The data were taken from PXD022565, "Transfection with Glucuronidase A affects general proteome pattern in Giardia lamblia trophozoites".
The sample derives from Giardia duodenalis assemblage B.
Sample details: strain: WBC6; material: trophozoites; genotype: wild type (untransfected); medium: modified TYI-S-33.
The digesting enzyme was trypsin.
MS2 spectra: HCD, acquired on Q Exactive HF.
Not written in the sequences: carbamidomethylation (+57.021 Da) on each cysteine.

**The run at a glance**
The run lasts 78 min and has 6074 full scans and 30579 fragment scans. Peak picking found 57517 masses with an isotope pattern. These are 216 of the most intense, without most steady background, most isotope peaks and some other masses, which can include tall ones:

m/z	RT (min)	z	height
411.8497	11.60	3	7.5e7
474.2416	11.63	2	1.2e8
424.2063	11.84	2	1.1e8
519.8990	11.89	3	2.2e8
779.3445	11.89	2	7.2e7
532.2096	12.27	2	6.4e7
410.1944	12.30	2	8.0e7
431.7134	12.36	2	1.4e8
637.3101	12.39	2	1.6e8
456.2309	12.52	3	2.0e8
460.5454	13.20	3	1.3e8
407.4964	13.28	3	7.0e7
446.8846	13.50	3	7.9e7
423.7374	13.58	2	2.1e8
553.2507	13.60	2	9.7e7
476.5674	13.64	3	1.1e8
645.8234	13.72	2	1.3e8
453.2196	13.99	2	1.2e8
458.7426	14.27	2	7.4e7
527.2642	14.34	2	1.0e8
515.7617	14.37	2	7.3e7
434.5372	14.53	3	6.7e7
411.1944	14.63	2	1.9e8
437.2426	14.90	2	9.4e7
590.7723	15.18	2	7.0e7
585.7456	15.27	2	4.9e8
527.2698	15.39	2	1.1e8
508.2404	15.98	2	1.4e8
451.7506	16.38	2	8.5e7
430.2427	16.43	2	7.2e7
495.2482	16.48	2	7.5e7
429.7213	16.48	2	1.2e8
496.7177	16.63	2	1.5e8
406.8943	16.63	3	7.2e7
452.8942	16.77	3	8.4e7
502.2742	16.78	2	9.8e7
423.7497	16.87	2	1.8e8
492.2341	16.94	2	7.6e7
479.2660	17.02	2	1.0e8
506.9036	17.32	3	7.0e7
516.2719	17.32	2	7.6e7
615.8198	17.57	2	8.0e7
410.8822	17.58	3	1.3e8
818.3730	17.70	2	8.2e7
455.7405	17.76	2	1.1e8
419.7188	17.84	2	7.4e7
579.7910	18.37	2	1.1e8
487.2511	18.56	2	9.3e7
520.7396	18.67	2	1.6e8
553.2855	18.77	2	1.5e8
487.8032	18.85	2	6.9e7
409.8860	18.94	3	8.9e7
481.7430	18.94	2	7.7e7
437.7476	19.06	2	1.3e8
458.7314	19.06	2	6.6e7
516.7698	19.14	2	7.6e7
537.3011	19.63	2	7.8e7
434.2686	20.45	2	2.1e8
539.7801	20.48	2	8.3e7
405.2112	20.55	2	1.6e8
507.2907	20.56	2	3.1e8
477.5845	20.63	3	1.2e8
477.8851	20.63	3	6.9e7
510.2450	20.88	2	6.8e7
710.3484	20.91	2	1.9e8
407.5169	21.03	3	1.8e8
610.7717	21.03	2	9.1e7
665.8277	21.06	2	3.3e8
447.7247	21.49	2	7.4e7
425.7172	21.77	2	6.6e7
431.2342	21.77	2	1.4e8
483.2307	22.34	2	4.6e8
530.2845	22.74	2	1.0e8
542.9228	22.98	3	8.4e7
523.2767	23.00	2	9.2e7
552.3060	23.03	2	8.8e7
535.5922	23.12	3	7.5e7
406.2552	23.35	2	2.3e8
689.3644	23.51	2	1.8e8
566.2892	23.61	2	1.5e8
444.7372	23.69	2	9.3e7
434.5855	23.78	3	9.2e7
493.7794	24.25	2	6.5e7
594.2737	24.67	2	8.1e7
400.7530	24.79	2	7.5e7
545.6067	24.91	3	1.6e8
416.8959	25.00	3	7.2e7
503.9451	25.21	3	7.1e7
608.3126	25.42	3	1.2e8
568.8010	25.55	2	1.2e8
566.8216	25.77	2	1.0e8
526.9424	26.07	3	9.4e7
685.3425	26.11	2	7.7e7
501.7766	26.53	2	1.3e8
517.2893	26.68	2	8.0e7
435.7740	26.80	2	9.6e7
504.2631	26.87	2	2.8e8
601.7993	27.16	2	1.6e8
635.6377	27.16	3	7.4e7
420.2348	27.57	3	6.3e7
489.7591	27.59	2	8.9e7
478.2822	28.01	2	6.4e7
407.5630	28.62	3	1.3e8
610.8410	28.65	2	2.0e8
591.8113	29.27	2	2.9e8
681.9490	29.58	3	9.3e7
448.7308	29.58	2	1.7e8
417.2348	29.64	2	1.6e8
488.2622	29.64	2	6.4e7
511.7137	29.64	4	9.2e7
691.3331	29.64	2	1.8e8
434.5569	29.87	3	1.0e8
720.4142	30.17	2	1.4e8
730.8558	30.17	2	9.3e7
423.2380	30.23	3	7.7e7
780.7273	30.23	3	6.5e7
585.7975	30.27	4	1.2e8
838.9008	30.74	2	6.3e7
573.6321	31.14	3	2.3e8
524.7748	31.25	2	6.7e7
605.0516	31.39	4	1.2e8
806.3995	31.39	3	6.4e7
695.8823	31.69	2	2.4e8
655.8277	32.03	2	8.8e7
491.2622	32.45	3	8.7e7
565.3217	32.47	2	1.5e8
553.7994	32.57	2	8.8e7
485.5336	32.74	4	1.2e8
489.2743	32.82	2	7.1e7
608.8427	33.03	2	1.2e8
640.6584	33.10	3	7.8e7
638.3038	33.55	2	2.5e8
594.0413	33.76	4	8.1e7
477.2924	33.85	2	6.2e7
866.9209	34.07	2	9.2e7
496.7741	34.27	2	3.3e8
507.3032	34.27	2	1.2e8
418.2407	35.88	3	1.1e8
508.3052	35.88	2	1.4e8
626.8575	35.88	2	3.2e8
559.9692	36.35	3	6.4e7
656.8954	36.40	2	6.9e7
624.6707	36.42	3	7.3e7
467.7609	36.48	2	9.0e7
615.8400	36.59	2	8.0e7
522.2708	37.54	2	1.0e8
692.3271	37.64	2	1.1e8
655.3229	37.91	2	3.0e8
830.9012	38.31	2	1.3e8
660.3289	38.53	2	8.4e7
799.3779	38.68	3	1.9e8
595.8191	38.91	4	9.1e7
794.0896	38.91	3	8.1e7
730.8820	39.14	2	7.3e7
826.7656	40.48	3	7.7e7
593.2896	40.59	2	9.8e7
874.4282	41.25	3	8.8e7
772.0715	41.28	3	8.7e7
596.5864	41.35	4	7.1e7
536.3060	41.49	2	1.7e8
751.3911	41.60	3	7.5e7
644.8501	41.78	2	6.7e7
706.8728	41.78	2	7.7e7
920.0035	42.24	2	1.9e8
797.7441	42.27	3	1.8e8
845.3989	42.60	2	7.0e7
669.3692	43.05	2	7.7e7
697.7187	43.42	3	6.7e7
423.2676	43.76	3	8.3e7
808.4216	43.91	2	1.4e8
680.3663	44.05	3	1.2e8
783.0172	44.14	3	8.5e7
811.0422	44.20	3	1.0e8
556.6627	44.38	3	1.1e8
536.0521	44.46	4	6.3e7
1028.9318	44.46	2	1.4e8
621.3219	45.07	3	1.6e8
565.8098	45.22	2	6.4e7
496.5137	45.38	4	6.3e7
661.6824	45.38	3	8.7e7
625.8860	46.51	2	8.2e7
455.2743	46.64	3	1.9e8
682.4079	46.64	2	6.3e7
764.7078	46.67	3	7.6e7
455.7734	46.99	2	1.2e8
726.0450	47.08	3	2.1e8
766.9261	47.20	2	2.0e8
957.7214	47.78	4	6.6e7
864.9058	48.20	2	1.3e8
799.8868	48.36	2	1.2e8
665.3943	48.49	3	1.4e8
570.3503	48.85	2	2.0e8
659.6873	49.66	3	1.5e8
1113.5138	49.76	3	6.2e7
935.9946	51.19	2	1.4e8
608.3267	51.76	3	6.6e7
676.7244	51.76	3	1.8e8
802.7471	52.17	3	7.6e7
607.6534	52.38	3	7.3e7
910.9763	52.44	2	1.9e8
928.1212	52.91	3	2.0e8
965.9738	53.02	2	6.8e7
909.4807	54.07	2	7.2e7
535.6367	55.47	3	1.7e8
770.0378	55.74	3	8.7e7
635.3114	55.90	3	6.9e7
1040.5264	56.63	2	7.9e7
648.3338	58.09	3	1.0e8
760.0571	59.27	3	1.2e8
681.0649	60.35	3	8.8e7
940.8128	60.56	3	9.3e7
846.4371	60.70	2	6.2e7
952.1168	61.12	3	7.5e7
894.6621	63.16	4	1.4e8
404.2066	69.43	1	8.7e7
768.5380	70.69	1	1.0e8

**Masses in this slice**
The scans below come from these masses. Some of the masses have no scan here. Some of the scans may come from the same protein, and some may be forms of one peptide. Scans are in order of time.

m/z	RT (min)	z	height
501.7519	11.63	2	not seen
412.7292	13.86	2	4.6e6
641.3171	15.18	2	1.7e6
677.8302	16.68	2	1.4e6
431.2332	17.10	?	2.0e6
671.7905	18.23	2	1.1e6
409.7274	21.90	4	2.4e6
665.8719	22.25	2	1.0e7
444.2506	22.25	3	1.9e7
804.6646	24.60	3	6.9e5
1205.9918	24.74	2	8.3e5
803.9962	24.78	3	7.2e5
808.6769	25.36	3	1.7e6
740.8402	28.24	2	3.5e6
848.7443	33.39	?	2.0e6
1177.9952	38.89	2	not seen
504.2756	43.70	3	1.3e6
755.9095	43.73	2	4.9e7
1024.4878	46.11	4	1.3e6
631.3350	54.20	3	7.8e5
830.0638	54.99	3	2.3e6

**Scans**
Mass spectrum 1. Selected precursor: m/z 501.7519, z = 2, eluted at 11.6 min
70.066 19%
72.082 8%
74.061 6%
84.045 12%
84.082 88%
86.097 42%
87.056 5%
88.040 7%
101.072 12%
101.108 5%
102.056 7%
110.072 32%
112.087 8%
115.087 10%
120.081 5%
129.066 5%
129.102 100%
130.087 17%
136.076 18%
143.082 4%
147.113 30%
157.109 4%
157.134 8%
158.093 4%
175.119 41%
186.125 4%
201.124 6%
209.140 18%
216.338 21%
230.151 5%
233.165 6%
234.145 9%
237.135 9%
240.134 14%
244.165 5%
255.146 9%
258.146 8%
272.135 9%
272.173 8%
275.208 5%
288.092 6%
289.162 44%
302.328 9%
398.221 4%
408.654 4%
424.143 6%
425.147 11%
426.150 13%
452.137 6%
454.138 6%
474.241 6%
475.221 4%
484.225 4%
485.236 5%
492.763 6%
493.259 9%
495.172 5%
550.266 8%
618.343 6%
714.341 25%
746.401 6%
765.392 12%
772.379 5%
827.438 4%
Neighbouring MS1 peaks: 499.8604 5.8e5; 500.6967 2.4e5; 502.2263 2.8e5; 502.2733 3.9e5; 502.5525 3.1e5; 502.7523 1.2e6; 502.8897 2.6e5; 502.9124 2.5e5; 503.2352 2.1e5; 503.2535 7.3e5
Possible identities:
#1 LREEADNR | 90%
Annotation:
imm(E-H2O)	84.045
imm(L/I)	86.097
imm(N)	87.056
imm(D)	88.040
imm(E)	102.056
imm(R-NH3)	112.087
y1-H2O+	157.109
y1-NH3+	158.093
y1+	175.119
y2-NH3+	272.135
y2+	289.162
y4+	475.221
b6+	714.341

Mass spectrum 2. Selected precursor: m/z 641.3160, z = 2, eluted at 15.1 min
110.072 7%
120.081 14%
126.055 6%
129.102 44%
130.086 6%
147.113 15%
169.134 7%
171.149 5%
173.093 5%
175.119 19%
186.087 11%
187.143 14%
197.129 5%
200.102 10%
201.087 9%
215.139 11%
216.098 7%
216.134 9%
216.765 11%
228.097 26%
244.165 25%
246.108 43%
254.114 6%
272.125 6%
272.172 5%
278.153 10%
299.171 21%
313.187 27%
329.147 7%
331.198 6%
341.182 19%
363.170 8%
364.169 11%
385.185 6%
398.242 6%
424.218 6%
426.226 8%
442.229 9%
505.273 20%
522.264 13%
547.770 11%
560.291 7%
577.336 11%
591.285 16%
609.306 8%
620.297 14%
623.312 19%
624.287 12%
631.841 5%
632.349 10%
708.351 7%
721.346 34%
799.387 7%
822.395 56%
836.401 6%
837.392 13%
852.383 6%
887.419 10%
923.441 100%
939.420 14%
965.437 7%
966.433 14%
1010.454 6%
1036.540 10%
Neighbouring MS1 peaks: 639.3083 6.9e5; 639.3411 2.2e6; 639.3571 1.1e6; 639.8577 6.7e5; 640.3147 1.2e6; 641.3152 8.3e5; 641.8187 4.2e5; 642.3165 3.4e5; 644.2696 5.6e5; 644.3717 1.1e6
Possible identities:
#1 SGTITTTDTSAAR | 99%
Annotation:
y1+	175.119
int TI-CO	187.143
int TI-H2O	197.129
int TI	215.139
b3-H2O+	228.097
b3+	246.108
b4-H2O+	341.182
b5-H2O+	442.229
y5+	505.273
y11-H2O++	560.291
y6+	620.297
y7+	721.346
y8+	822.395
y9+	923.441
b10+	965.437

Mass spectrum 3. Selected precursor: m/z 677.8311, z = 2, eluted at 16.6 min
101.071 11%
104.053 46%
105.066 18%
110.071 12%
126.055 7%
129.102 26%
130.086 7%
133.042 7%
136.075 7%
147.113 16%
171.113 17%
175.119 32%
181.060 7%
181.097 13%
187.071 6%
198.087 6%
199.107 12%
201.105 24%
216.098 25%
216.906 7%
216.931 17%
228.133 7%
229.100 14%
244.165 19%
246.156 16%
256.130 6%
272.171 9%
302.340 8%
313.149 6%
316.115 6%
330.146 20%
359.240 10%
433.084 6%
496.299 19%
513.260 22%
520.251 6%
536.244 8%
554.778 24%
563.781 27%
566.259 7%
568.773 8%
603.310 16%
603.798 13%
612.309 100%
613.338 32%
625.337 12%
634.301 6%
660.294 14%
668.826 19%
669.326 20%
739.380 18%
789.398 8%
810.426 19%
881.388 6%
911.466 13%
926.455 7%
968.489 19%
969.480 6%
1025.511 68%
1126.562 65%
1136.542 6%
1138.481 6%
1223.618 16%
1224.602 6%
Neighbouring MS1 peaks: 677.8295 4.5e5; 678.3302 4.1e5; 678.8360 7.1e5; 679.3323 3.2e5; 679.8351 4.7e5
Possible identities:
#1 MPTGGTANEHLAR | 99%
Annotation:
imm(M)	104.053
imm(H)	110.071
int PT-CO	171.113
y1+	175.119
int PT-H2O	181.097
int TGG-H2O	198.087
int PT	199.107
a2+	201.105
int TGG	216.098
b2+	229.100
y2+	246.156
int PTG	256.130
int PTGG	313.149
b3+	330.146
y3+	359.240
y4+	496.299
y10++	513.260
y11-H2O++	554.778
y11++	563.781
y12-H2O++	603.310
y12-NH3++	603.798
y12++	612.309
y5+	625.337
precursor-H2O++	668.826
precursor-H2O++ isotope	669.326
y6+	739.380
y7+	810.426
y8+	911.466
y9+	968.489
y10+	1025.511
y11+	1126.562
y12+	1223.618

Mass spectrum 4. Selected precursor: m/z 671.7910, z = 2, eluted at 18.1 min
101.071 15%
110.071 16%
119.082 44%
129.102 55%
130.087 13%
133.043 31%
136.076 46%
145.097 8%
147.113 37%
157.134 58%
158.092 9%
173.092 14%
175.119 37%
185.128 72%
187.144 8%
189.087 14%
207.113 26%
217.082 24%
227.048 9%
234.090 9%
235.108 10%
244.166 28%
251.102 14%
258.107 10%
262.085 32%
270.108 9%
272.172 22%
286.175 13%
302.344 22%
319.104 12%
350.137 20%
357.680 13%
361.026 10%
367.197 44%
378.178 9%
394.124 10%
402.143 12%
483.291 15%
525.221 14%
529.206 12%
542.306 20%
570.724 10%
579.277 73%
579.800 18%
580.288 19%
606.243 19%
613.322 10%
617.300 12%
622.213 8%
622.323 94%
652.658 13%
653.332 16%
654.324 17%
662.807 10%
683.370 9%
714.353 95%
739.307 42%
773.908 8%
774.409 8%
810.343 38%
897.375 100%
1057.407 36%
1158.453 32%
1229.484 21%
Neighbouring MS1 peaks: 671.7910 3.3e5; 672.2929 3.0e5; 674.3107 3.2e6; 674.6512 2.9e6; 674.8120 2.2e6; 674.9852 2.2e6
Possible identities:
#1 IATCSACPDGYK | 99%
Annotation:
y1-H2O+	129.102
y1-NH3+	130.087
imm(C(cam))	133.043
imm(Y)	136.076
int AT-CO	145.097
y1+	147.113
a2+	157.134
int AT	173.092
b2+	185.128
int TC-CO	234.090
int TC	262.085
int PDG	270.108
b3+	286.175
int CSA	319.104
y3+	367.197
y9++	529.206
y10-H2O++	570.724
y5+	579.277
y11-H2O++	606.243
y6+	739.307
y7+	810.343
y8+	897.375
y9+	1057.407
y10+	1158.453
y11+	1229.484

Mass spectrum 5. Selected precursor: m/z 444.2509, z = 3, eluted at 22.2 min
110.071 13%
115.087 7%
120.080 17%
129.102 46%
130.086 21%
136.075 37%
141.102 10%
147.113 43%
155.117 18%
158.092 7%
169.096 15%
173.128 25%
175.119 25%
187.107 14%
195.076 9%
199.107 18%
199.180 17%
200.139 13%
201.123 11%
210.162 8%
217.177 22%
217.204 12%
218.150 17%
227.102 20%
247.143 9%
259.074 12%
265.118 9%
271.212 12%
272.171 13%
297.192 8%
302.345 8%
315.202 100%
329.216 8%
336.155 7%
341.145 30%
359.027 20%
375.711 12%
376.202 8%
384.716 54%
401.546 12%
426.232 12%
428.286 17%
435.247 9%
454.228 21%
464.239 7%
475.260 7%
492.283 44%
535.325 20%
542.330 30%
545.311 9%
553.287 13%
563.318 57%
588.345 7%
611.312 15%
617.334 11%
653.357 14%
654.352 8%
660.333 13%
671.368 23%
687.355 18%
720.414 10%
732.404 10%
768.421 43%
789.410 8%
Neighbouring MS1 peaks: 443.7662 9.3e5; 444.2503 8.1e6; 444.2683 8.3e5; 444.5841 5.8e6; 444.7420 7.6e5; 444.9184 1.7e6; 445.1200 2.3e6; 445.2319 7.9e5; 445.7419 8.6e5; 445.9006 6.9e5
Possible identities:
#1 KVTYAPENLPAK | 99%
Annotation:
y1-H2O+	129.102
y1-NH3+	130.086
imm(Y)	136.075
int AP-CO	141.102
y1+	147.113
int AP	169.096
int PE-CO	199.107
y2-H2O+	200.139
y2-NH3+	201.123
b2-H2O+	210.162
y2+	218.150
int PE	227.102
int TY	265.118
y3-H2O+	297.192
y3+	315.202
b3+	329.216
int TYA	336.155
int PEN	341.145
y7-H2O++	375.711
y7-NH3++	376.202
y7++	384.716
y4+	428.286
int PENL	454.228
b4+	492.283
a5+	535.325
y5+	542.330
b5-H2O+	545.311
b5+	563.318
y6-H2O+	653.357
y6+	671.368
y7+	768.421
b7+	789.410

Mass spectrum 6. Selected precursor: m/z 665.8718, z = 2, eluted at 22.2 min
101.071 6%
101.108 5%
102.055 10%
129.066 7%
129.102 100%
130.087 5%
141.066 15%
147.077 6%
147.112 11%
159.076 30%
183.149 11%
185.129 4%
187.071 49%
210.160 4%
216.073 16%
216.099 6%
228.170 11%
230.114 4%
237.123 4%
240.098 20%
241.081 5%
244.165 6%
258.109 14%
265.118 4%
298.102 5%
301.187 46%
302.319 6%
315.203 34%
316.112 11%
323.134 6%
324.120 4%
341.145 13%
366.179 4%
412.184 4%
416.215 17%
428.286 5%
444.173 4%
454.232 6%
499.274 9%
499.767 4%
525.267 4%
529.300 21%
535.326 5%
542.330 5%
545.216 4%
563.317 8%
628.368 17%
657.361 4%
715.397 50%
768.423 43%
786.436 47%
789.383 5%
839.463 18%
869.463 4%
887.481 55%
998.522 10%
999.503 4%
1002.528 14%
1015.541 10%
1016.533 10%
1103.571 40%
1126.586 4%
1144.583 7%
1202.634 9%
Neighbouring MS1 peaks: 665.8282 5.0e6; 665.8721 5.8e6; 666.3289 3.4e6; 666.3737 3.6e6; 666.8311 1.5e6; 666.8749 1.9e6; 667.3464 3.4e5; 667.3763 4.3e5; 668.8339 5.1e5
The same neutral mass as scan 5, in a different charge state and at about the same time. The peaks in common include scan 5's b5+, y1+, y3+, y4+, y5+ and y7+.
Possible identities:
#1 KVTYAPENLPAK | 99%
Annotation:
a1+	101.108
imm(E)	102.055
y1-H2O+	129.102
y1-NH3+	130.087
y1+	147.112
b2-H2O+	210.160
b2+	228.170
y3+	315.203
int PEN-H2O	323.134
int PEN	341.145
int APEN	412.184
y4+	428.286
int PENL	454.232
b9-H2O++	499.767
a5+	535.326
y5+	542.330
b5+	563.317
precursor-NH3++	657.361
y7+	768.423
y8+	839.463
b9-H2O+	998.522
b9-NH3+	999.503
y9+	1002.528
b9+	1016.533
y10+	1103.571
y11+	1202.634
Likely also present: GEEQTASVIDGPK (2+), giving b2+ 187.071, y2+ 244.165, y3+ 301.187, b3+ 316.112, y4+ 416.215, b4+ 444.173, y5+ 529.300, b5+ 545.216, y6+ 628.368, y7+ 715.397, y8+ 786.436, y9+ 887.481, y10+ 1015.541, y11+ 1144.583

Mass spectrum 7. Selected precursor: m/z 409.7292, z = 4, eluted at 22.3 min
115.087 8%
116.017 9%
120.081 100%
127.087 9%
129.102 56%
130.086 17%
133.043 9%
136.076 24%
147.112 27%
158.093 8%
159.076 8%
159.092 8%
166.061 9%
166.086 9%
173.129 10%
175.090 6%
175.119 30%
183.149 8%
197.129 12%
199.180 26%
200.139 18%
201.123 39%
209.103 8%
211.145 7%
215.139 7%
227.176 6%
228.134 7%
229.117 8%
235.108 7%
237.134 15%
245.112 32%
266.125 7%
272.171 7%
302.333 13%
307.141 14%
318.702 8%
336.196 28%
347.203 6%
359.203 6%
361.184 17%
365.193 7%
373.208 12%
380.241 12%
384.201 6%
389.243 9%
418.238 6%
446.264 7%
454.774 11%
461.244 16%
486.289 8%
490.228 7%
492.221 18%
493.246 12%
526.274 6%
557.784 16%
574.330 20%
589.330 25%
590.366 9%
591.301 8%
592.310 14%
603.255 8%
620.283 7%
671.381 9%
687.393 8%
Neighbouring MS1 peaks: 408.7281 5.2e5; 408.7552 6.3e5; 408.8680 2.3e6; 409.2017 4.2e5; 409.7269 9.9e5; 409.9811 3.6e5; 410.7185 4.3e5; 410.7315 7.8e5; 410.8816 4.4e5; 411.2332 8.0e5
Possible identities:
#1 RKEHILGGCVIKPE | 70%
Annotation:
imm(C(cam))	133.043
y2+	245.112
y3+	373.208
b6-H2O++	380.241
b6++	389.243
b8++	446.264
y4+	486.289
b9++	526.274
b12-H2O++	687.393

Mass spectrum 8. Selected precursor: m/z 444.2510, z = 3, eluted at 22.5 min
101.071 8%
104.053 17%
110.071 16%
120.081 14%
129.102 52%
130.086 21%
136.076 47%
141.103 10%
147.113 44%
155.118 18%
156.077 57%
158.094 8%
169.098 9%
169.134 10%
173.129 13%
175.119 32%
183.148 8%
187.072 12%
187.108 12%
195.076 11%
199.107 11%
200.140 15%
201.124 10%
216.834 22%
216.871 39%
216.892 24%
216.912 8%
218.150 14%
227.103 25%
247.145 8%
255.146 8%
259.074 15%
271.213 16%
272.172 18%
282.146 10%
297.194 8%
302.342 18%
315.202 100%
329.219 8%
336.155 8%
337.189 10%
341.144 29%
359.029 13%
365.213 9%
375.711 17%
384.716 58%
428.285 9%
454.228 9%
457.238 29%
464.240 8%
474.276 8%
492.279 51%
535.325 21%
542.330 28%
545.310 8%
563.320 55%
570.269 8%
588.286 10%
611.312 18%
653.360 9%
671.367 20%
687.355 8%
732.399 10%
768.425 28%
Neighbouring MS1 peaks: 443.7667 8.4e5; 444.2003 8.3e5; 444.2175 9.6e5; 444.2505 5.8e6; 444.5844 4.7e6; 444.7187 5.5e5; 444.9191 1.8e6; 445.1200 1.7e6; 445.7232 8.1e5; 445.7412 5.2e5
The same precursor as scan 5 and at about the same time. Shared peaks include scan 5's y1+, y2+, y3+, y4+, y5+, y6+, y7+ and y7++.
Possible identities:
#1 KVTYAPENLPAK | 99%
Annotation:
y1-H2O+	129.102
y1-NH3+	130.086
imm(Y)	136.076
int AP-CO	141.103
y1+	147.113
int AP	169.098
int PE-CO	199.107
y2-H2O+	200.140
y2-NH3+	201.124
y2+	218.150
int PE	227.103
y3-H2O+	297.194
y3+	315.202
b3+	329.219
int TYA	336.155
int PEN	341.144
y7-H2O++	375.711
y7++	384.716
y4+	428.285
int PENL	454.228
b4-H2O+	474.276
b4+	492.279
a5+	535.325
y5+	542.330
b5-H2O+	545.310
b5+	563.320
y6-H2O+	653.360
y6+	671.367
y7+	768.425

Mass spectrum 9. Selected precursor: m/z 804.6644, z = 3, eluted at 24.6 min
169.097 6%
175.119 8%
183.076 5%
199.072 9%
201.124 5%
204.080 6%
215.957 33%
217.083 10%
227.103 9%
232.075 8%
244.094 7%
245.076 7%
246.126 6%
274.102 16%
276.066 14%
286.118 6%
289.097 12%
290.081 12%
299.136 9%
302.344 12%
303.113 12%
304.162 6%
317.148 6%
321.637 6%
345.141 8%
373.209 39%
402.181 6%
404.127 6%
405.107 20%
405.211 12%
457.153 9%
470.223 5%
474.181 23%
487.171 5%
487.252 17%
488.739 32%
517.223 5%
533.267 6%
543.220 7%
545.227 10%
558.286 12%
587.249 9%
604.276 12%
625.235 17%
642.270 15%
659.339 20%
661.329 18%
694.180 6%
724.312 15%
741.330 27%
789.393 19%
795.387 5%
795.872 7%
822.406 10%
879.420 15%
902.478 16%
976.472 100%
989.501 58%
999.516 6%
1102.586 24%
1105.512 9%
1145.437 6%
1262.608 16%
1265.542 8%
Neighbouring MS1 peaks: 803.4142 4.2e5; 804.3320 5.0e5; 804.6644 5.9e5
Possible identities:
#1 CAAGNPAVCDECEPGYTANPEK picked at isotope +2 | 99%
Annotation:
int PA	169.097
a2+	204.080
int DE-CO	217.083
int EP	227.103
b2+	232.075
int DE	245.076
int CD	276.066
int EC	290.081
b3+	303.113
y3+	373.209
int CDE	405.107
b5-NH3+	457.153
y4-NH3+	470.223
b5+	474.181
y4+	487.252
y9++	488.739
int PAVCD	543.220
y5+	558.286
int PGYTAN	604.276
b7-NH3+	625.235
b7+	642.270
y6+	659.339
b8-NH3+	724.312
b8+	741.330
y7+	822.406
y8+	879.420
y9+	976.472
y10+	1105.512
b11+	1145.437
y11+	1265.542

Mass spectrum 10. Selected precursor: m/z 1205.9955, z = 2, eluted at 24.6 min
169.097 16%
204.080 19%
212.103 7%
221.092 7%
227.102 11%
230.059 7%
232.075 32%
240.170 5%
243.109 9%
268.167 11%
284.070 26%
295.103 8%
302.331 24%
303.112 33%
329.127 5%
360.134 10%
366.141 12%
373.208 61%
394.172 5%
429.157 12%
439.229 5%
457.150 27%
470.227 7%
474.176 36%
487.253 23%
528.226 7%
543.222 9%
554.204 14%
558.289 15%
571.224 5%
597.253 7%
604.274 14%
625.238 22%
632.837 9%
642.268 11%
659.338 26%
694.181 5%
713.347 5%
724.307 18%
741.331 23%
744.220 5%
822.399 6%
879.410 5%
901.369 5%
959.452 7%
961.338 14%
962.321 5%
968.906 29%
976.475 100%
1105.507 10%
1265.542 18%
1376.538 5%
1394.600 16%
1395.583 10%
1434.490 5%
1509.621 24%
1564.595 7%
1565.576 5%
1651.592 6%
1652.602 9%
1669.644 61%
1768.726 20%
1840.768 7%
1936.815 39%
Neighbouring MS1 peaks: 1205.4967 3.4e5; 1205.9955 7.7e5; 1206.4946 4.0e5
Possible identities:
#1 CAAGNPAVCDECEPGYTANPEK picked at isotope +1 | 99%
Annotation:
int PA	169.097
a2+	204.080
int NP	212.103
int GY	221.092
int EP	227.102
b2+	232.075
int AGN	243.109
int PAV	268.167
b3+	303.112
b4+	360.134
y3+	373.208
b5-NH3+	457.150
y4-NH3+	470.227
b5+	474.176
y4+	487.253
int PAVCD	543.222
b6-NH3+	554.204
y5+	558.289
b6+	571.224
int PGYTAN	604.274
b7-NH3+	625.238
b7+	642.268
y6+	659.338
b8-NH3+	724.307
b8+	741.331
y7+	822.399
y8+	879.410
b9+	901.369
y9-NH3+	959.452
y17++	968.906
y9+	976.475
y10+	1105.507
y11+	1265.542
y12+	1394.600
b13+	1434.490
y13+	1509.621
y14-NH3+	1652.602
y14+	1669.644
y15+	1768.726
y17+	1936.815

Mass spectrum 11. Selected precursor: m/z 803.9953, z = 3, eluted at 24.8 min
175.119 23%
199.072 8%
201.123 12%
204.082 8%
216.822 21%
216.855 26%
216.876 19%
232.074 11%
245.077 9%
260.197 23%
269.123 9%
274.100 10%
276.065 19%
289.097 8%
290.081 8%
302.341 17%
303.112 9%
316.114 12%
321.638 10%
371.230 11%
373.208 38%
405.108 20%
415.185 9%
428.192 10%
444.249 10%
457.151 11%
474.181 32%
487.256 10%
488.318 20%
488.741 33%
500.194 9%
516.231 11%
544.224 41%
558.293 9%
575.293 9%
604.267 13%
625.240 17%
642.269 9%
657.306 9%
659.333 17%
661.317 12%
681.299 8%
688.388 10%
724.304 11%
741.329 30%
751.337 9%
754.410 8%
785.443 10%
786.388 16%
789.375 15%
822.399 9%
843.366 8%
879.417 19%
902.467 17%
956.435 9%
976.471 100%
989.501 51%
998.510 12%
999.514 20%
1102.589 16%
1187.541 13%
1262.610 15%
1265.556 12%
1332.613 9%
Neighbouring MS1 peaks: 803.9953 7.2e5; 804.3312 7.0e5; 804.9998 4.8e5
Possible identities:
#1 CAAGNPAVCDECEPGYTANPEK | 99%
Annotation:
a2+	204.082
b2+	232.074
int GNP	269.123
b3+	303.112
y3+	373.208
int CDE	405.108
b5-NH3+	457.151
b5+	474.181
y4+	487.256
y9++	488.741
y5+	558.293
b7-NH3+	625.240
b7+	642.269
y6+	659.333
b8-NH3+	724.304
b8+	741.329
y7+	822.399
y8+	879.417
y9+	976.471
y11+	1265.556

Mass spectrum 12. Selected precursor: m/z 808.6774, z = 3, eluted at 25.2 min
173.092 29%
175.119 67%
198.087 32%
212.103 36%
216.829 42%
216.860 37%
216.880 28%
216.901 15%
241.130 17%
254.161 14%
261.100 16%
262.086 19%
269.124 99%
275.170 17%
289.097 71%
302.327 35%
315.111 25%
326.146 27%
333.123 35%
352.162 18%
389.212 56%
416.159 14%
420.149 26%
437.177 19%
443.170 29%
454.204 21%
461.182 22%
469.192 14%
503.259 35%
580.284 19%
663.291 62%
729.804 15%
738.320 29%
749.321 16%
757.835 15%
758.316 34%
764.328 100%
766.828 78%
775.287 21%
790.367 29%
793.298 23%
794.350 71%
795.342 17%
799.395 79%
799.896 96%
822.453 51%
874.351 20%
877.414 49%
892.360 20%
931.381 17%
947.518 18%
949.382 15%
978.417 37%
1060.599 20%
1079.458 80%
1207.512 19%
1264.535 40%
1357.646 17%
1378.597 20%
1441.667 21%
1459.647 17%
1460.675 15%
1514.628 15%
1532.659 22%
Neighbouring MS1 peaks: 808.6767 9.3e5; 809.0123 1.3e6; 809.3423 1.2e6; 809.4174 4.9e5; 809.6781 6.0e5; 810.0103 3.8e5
Possible identities: no confident match

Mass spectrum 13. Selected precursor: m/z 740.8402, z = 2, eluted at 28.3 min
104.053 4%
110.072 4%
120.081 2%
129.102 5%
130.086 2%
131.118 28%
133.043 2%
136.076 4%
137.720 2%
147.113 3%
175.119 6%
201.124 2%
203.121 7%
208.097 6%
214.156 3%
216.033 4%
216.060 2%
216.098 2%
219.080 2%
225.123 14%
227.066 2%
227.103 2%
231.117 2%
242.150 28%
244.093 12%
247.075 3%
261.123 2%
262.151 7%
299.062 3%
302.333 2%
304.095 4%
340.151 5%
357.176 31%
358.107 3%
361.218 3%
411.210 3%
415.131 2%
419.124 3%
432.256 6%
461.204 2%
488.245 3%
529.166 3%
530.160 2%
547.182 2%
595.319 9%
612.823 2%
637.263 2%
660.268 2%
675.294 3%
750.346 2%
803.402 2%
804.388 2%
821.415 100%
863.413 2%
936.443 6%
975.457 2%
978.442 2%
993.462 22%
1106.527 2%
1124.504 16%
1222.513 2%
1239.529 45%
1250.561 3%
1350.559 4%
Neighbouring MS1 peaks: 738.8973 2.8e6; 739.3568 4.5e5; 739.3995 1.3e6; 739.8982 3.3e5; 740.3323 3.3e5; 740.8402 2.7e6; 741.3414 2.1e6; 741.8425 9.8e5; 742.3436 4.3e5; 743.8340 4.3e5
Possible identities:
#1 LQDMGDPEYAVSR | 99%
Annotation:
imm(M)	104.053
imm(Y)	136.076
y1+	175.119
a2+	214.156
int QD-CO	216.098
int DM-CO	219.080
b2-NH3+	225.123
int PE	227.103
b2+	242.150
int QD	244.093
int DM	247.075
y2+	262.151
int DMG	304.095
b3-NH3+	340.151
b3+	357.176
y3+	361.218
y7++	411.210
int DMGD	419.124
y4+	432.256
int PEYA	461.204
y5+	595.319
b6+	660.268
y12-H2O++	675.294
y7-H2O+	803.402
y7-NH3+	804.388
y7+	821.415
y8+	936.443
y9-H2O+	975.457
y9+	993.462
y10+	1124.504
y11-NH3+	1222.513
y11+	1239.529
y12-NH3+	1350.559

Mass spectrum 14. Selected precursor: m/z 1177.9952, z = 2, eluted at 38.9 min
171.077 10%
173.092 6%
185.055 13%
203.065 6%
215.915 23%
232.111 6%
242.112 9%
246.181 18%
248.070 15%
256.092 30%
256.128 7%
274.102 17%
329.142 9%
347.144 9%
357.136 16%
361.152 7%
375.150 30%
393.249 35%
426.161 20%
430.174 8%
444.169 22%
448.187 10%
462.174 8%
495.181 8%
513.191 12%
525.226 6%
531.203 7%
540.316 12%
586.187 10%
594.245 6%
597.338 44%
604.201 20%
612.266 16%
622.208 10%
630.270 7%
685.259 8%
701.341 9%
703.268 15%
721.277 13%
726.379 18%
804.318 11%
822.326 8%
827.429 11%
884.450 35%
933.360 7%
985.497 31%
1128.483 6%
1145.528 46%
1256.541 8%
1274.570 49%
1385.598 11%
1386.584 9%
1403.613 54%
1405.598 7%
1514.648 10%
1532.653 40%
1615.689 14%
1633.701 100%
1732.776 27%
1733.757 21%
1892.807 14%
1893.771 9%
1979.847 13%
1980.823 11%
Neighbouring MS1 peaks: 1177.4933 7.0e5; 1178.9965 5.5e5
Possible identities:
#1 DSATSCVTEEECTGTEGFFVK picked at isotope +1 | 99%
Annotation:
int AT	173.092
b2-H2O+	185.055
b2+	203.065
y2+	246.181
int SC	248.070
b3-H2O+	256.092
b3+	274.102
b4-H2O+	357.136
int CVT	361.152
b4+	375.150
y3+	393.249
b5-H2O+	444.169
int TSCV	448.187
y4+	540.316
y5+	597.338
b6-H2O+	604.201
b6+	622.208
b7-H2O+	703.268
b7+	721.277
y6+	726.379
b8-H2O+	804.318
b8+	822.326
y7+	827.429
y8+	884.450
b9-H2O+	933.360
y9+	985.497
y10+	1145.528
y11+	1274.570
y12-H2O+	1385.598
y12-NH3+	1386.584
y12+	1403.613
y13-H2O+	1514.648
y13+	1532.653
y14-H2O+	1615.689
y14+	1633.701
y15+	1732.776
y16+	1892.807
y17+	1979.847

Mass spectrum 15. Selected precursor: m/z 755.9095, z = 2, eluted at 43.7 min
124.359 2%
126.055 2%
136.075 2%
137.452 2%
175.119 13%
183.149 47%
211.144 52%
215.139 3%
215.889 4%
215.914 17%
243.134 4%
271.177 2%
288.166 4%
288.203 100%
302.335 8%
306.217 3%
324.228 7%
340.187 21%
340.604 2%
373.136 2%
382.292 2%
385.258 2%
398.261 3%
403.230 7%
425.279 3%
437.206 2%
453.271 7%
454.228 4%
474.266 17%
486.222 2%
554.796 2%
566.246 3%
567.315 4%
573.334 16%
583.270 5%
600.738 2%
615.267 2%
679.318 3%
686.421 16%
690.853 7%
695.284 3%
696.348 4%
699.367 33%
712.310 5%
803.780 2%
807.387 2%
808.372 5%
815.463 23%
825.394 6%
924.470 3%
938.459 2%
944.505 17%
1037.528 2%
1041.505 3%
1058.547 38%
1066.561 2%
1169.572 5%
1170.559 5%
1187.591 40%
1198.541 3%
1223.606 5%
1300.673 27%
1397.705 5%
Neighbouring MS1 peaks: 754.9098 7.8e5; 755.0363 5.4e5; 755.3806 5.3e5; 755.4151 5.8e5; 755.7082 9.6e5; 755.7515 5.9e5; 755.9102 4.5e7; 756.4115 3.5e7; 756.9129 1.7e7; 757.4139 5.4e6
Possible identities:
#1 LPLENEELVADLR | 99%
Annotation:
y1+	175.119
a2+	183.149
b2+	211.144
int LE-CO	215.139
int LE	243.134
y2-NH3+	271.177
y2+	288.203
b3-H2O+	306.217
b3+	324.228
int PLE	340.187
int ENE	373.136
y3+	403.230
b4+	453.271
int PLEN	454.228
y4+	474.266
int LENE	486.222
b5+	567.315
y5+	573.334
int PLENE	583.270
y6+	686.421
y12-NH3++	690.853
y12++	699.367
int PLENEE	712.310
b7-H2O+	807.387
b7-NH3+	808.372
y7+	815.463
b7+	825.394
y8+	944.505
y9+	1058.547
y10-H2O+	1169.572
y10-NH3+	1170.559
y10+	1187.591
b11+	1223.606
y11+	1300.673

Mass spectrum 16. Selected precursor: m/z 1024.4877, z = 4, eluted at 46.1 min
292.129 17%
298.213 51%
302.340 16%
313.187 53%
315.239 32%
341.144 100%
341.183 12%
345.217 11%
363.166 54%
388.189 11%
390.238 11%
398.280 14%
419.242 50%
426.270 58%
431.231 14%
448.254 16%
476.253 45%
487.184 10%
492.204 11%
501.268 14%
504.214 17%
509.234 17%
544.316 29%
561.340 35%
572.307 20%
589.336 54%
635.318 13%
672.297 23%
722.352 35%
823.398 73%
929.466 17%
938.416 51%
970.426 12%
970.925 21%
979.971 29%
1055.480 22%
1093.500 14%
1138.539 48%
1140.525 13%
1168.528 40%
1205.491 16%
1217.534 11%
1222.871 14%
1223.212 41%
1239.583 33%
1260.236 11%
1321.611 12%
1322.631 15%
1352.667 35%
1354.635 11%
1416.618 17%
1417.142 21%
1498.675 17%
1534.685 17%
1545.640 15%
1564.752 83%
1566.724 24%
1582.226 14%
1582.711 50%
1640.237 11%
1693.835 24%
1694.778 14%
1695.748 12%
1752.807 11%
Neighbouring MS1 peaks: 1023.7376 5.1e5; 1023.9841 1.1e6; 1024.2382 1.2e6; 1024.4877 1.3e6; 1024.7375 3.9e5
Possible identities:
#1 LLAQYPENPAYCQDEILDHKEPDLTISDTSTDLMR picked at isotope +3 | 65%
#2 LLAQYPENPAYCQ[+0.9840]DEILDHKEPDLTISDTSTDLMR picked at isotope +2 | 25%
The 1 Da shift has two readings: isotope or deamidation.
Annotation (best match):
int QY	292.129
b3+	298.213
int LAQ	313.187
int PEN	341.144
int AQY	363.166
y3+	419.242
b4+	426.270
int PENPA	509.234
a5+	561.340
b5-NH3+	572.307
b5+	589.336
y5+	635.318
int PENPAY	672.297
y6+	722.352
y7+	823.398
b8+	929.466
y8+	938.416
y17++	979.971
y10+	1138.539
y30+++	1168.528
y31+++	1222.871
y31+++ isotope	1223.212
y11+	1239.583
y12+	1352.667
y14+	1564.752
y27++	1582.226
y29-H2O++	1694.778

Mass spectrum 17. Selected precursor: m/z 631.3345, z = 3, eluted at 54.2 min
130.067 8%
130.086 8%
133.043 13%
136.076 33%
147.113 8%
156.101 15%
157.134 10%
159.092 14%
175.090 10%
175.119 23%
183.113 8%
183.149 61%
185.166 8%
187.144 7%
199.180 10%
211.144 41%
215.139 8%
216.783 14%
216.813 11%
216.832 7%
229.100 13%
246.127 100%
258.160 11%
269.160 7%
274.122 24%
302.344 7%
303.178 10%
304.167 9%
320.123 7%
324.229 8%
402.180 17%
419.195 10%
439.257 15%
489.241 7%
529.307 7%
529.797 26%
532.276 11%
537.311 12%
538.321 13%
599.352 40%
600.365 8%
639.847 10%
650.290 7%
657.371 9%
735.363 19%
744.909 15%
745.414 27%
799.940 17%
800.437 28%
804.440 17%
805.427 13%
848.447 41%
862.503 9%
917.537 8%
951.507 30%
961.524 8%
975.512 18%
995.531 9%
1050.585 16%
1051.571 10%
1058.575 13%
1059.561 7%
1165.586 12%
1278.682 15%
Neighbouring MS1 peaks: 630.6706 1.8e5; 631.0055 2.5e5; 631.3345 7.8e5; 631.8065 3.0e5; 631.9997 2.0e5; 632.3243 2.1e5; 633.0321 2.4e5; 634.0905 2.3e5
Possible identities:
#1 CLQPILDVFFQRPEK picked at isotope +2 | 98%
Annotation:
y2-NH3++	130.067
y1-NH3+	130.086
a1+	133.043
y1+	147.113
a2+	246.127
b2+	274.122
int PIL	324.229
b3+	402.180
int PILD	439.257
y4+	529.307
int PILDV	538.321
y10++	639.847
y5+	657.371
y12++	744.909
y12++ isotope	745.414
y13-H2O++	799.940
y13-NH3++	800.437
y6+	804.440
y7+	951.507
y8+	1050.585
y9+	1165.586
y10+	1278.682

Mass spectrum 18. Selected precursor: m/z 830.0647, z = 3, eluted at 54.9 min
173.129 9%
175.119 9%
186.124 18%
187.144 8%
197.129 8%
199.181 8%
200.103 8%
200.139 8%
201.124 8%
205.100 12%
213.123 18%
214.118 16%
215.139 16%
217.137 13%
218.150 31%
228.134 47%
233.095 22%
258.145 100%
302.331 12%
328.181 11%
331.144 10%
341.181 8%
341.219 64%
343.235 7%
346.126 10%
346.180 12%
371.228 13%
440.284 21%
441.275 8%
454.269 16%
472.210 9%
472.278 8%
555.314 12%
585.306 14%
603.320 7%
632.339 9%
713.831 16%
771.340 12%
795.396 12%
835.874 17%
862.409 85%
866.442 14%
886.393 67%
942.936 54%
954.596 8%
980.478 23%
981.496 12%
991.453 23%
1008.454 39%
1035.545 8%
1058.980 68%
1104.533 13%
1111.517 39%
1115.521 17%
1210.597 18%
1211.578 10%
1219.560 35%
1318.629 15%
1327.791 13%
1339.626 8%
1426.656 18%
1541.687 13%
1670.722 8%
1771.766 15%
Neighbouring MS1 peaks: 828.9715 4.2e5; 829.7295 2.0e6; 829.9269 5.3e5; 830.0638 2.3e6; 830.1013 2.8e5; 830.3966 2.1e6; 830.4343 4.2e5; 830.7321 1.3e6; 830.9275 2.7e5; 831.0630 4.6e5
Possible identities:
#1 SGLLTMITEDSEVMNAYREEAK picked at isotope +1 | 99%
Annotation:
int LT-CO	187.144
int LT-H2O	197.129
y2-H2O+	200.139
y2-NH3+	201.124
int TM-CO	205.100
int LT	215.139
y2+	218.150
int TM	233.095
b3+	258.145
a4+	343.235
int TED	346.126
int LTM	346.180
b4+	371.228
b5-H2O+	454.269
b5+	472.278
b6-H2O+	585.306
b6+	603.320
y5+	632.339
y12++	713.831
y13++	771.340
y6+	795.396
y14++	835.874
y7+	866.442
y15++	886.393
y16++	942.936
y8+	980.478
y17++	1008.454
y18++	1058.980
y9+	1111.517
y19++	1115.521
y10+	1210.597
y11+	1339.626
y12+	1426.656
y13+	1541.687
y14+	1670.722
y15+	1771.766

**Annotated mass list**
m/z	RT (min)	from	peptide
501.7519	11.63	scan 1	LREEADNR
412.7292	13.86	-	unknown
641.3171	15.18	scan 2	SGTITTTDTSAAR
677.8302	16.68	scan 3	MPTGGTANEHLAR
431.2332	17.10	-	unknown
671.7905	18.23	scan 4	IATCSACPDGYK
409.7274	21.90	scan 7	RKEHILGGCVIKPE (uncertain)
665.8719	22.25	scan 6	KVTYAPENLPAK
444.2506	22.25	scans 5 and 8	KVTYAPENLPAK
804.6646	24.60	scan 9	CAAGNPAVCDECEPGYTANPEK picked at isotope +2
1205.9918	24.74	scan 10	CAAGNPAVCDECEPGYTANPEK picked at isotope +1
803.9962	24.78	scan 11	CAAGNPAVCDECEPGYTANPEK
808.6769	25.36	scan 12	unknown
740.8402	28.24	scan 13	LQDMGDPEYAVSR
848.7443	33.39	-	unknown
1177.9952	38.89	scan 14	DSATSCVTEEECTGTEGFFVK picked at isotope +1
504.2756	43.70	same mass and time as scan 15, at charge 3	LPLENEELVADLR
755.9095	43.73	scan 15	LPLENEELVADLR
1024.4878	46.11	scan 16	LLAQYPENPAYCQDEILDHKEPDLTISDTSTDLMR picked at isotope +3 (uncertain)
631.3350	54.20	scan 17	CLQPILDVFFQRPEK picked at isotope +2
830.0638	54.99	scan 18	SGLLTMITEDSEVMNAYREEAK picked at isotope +1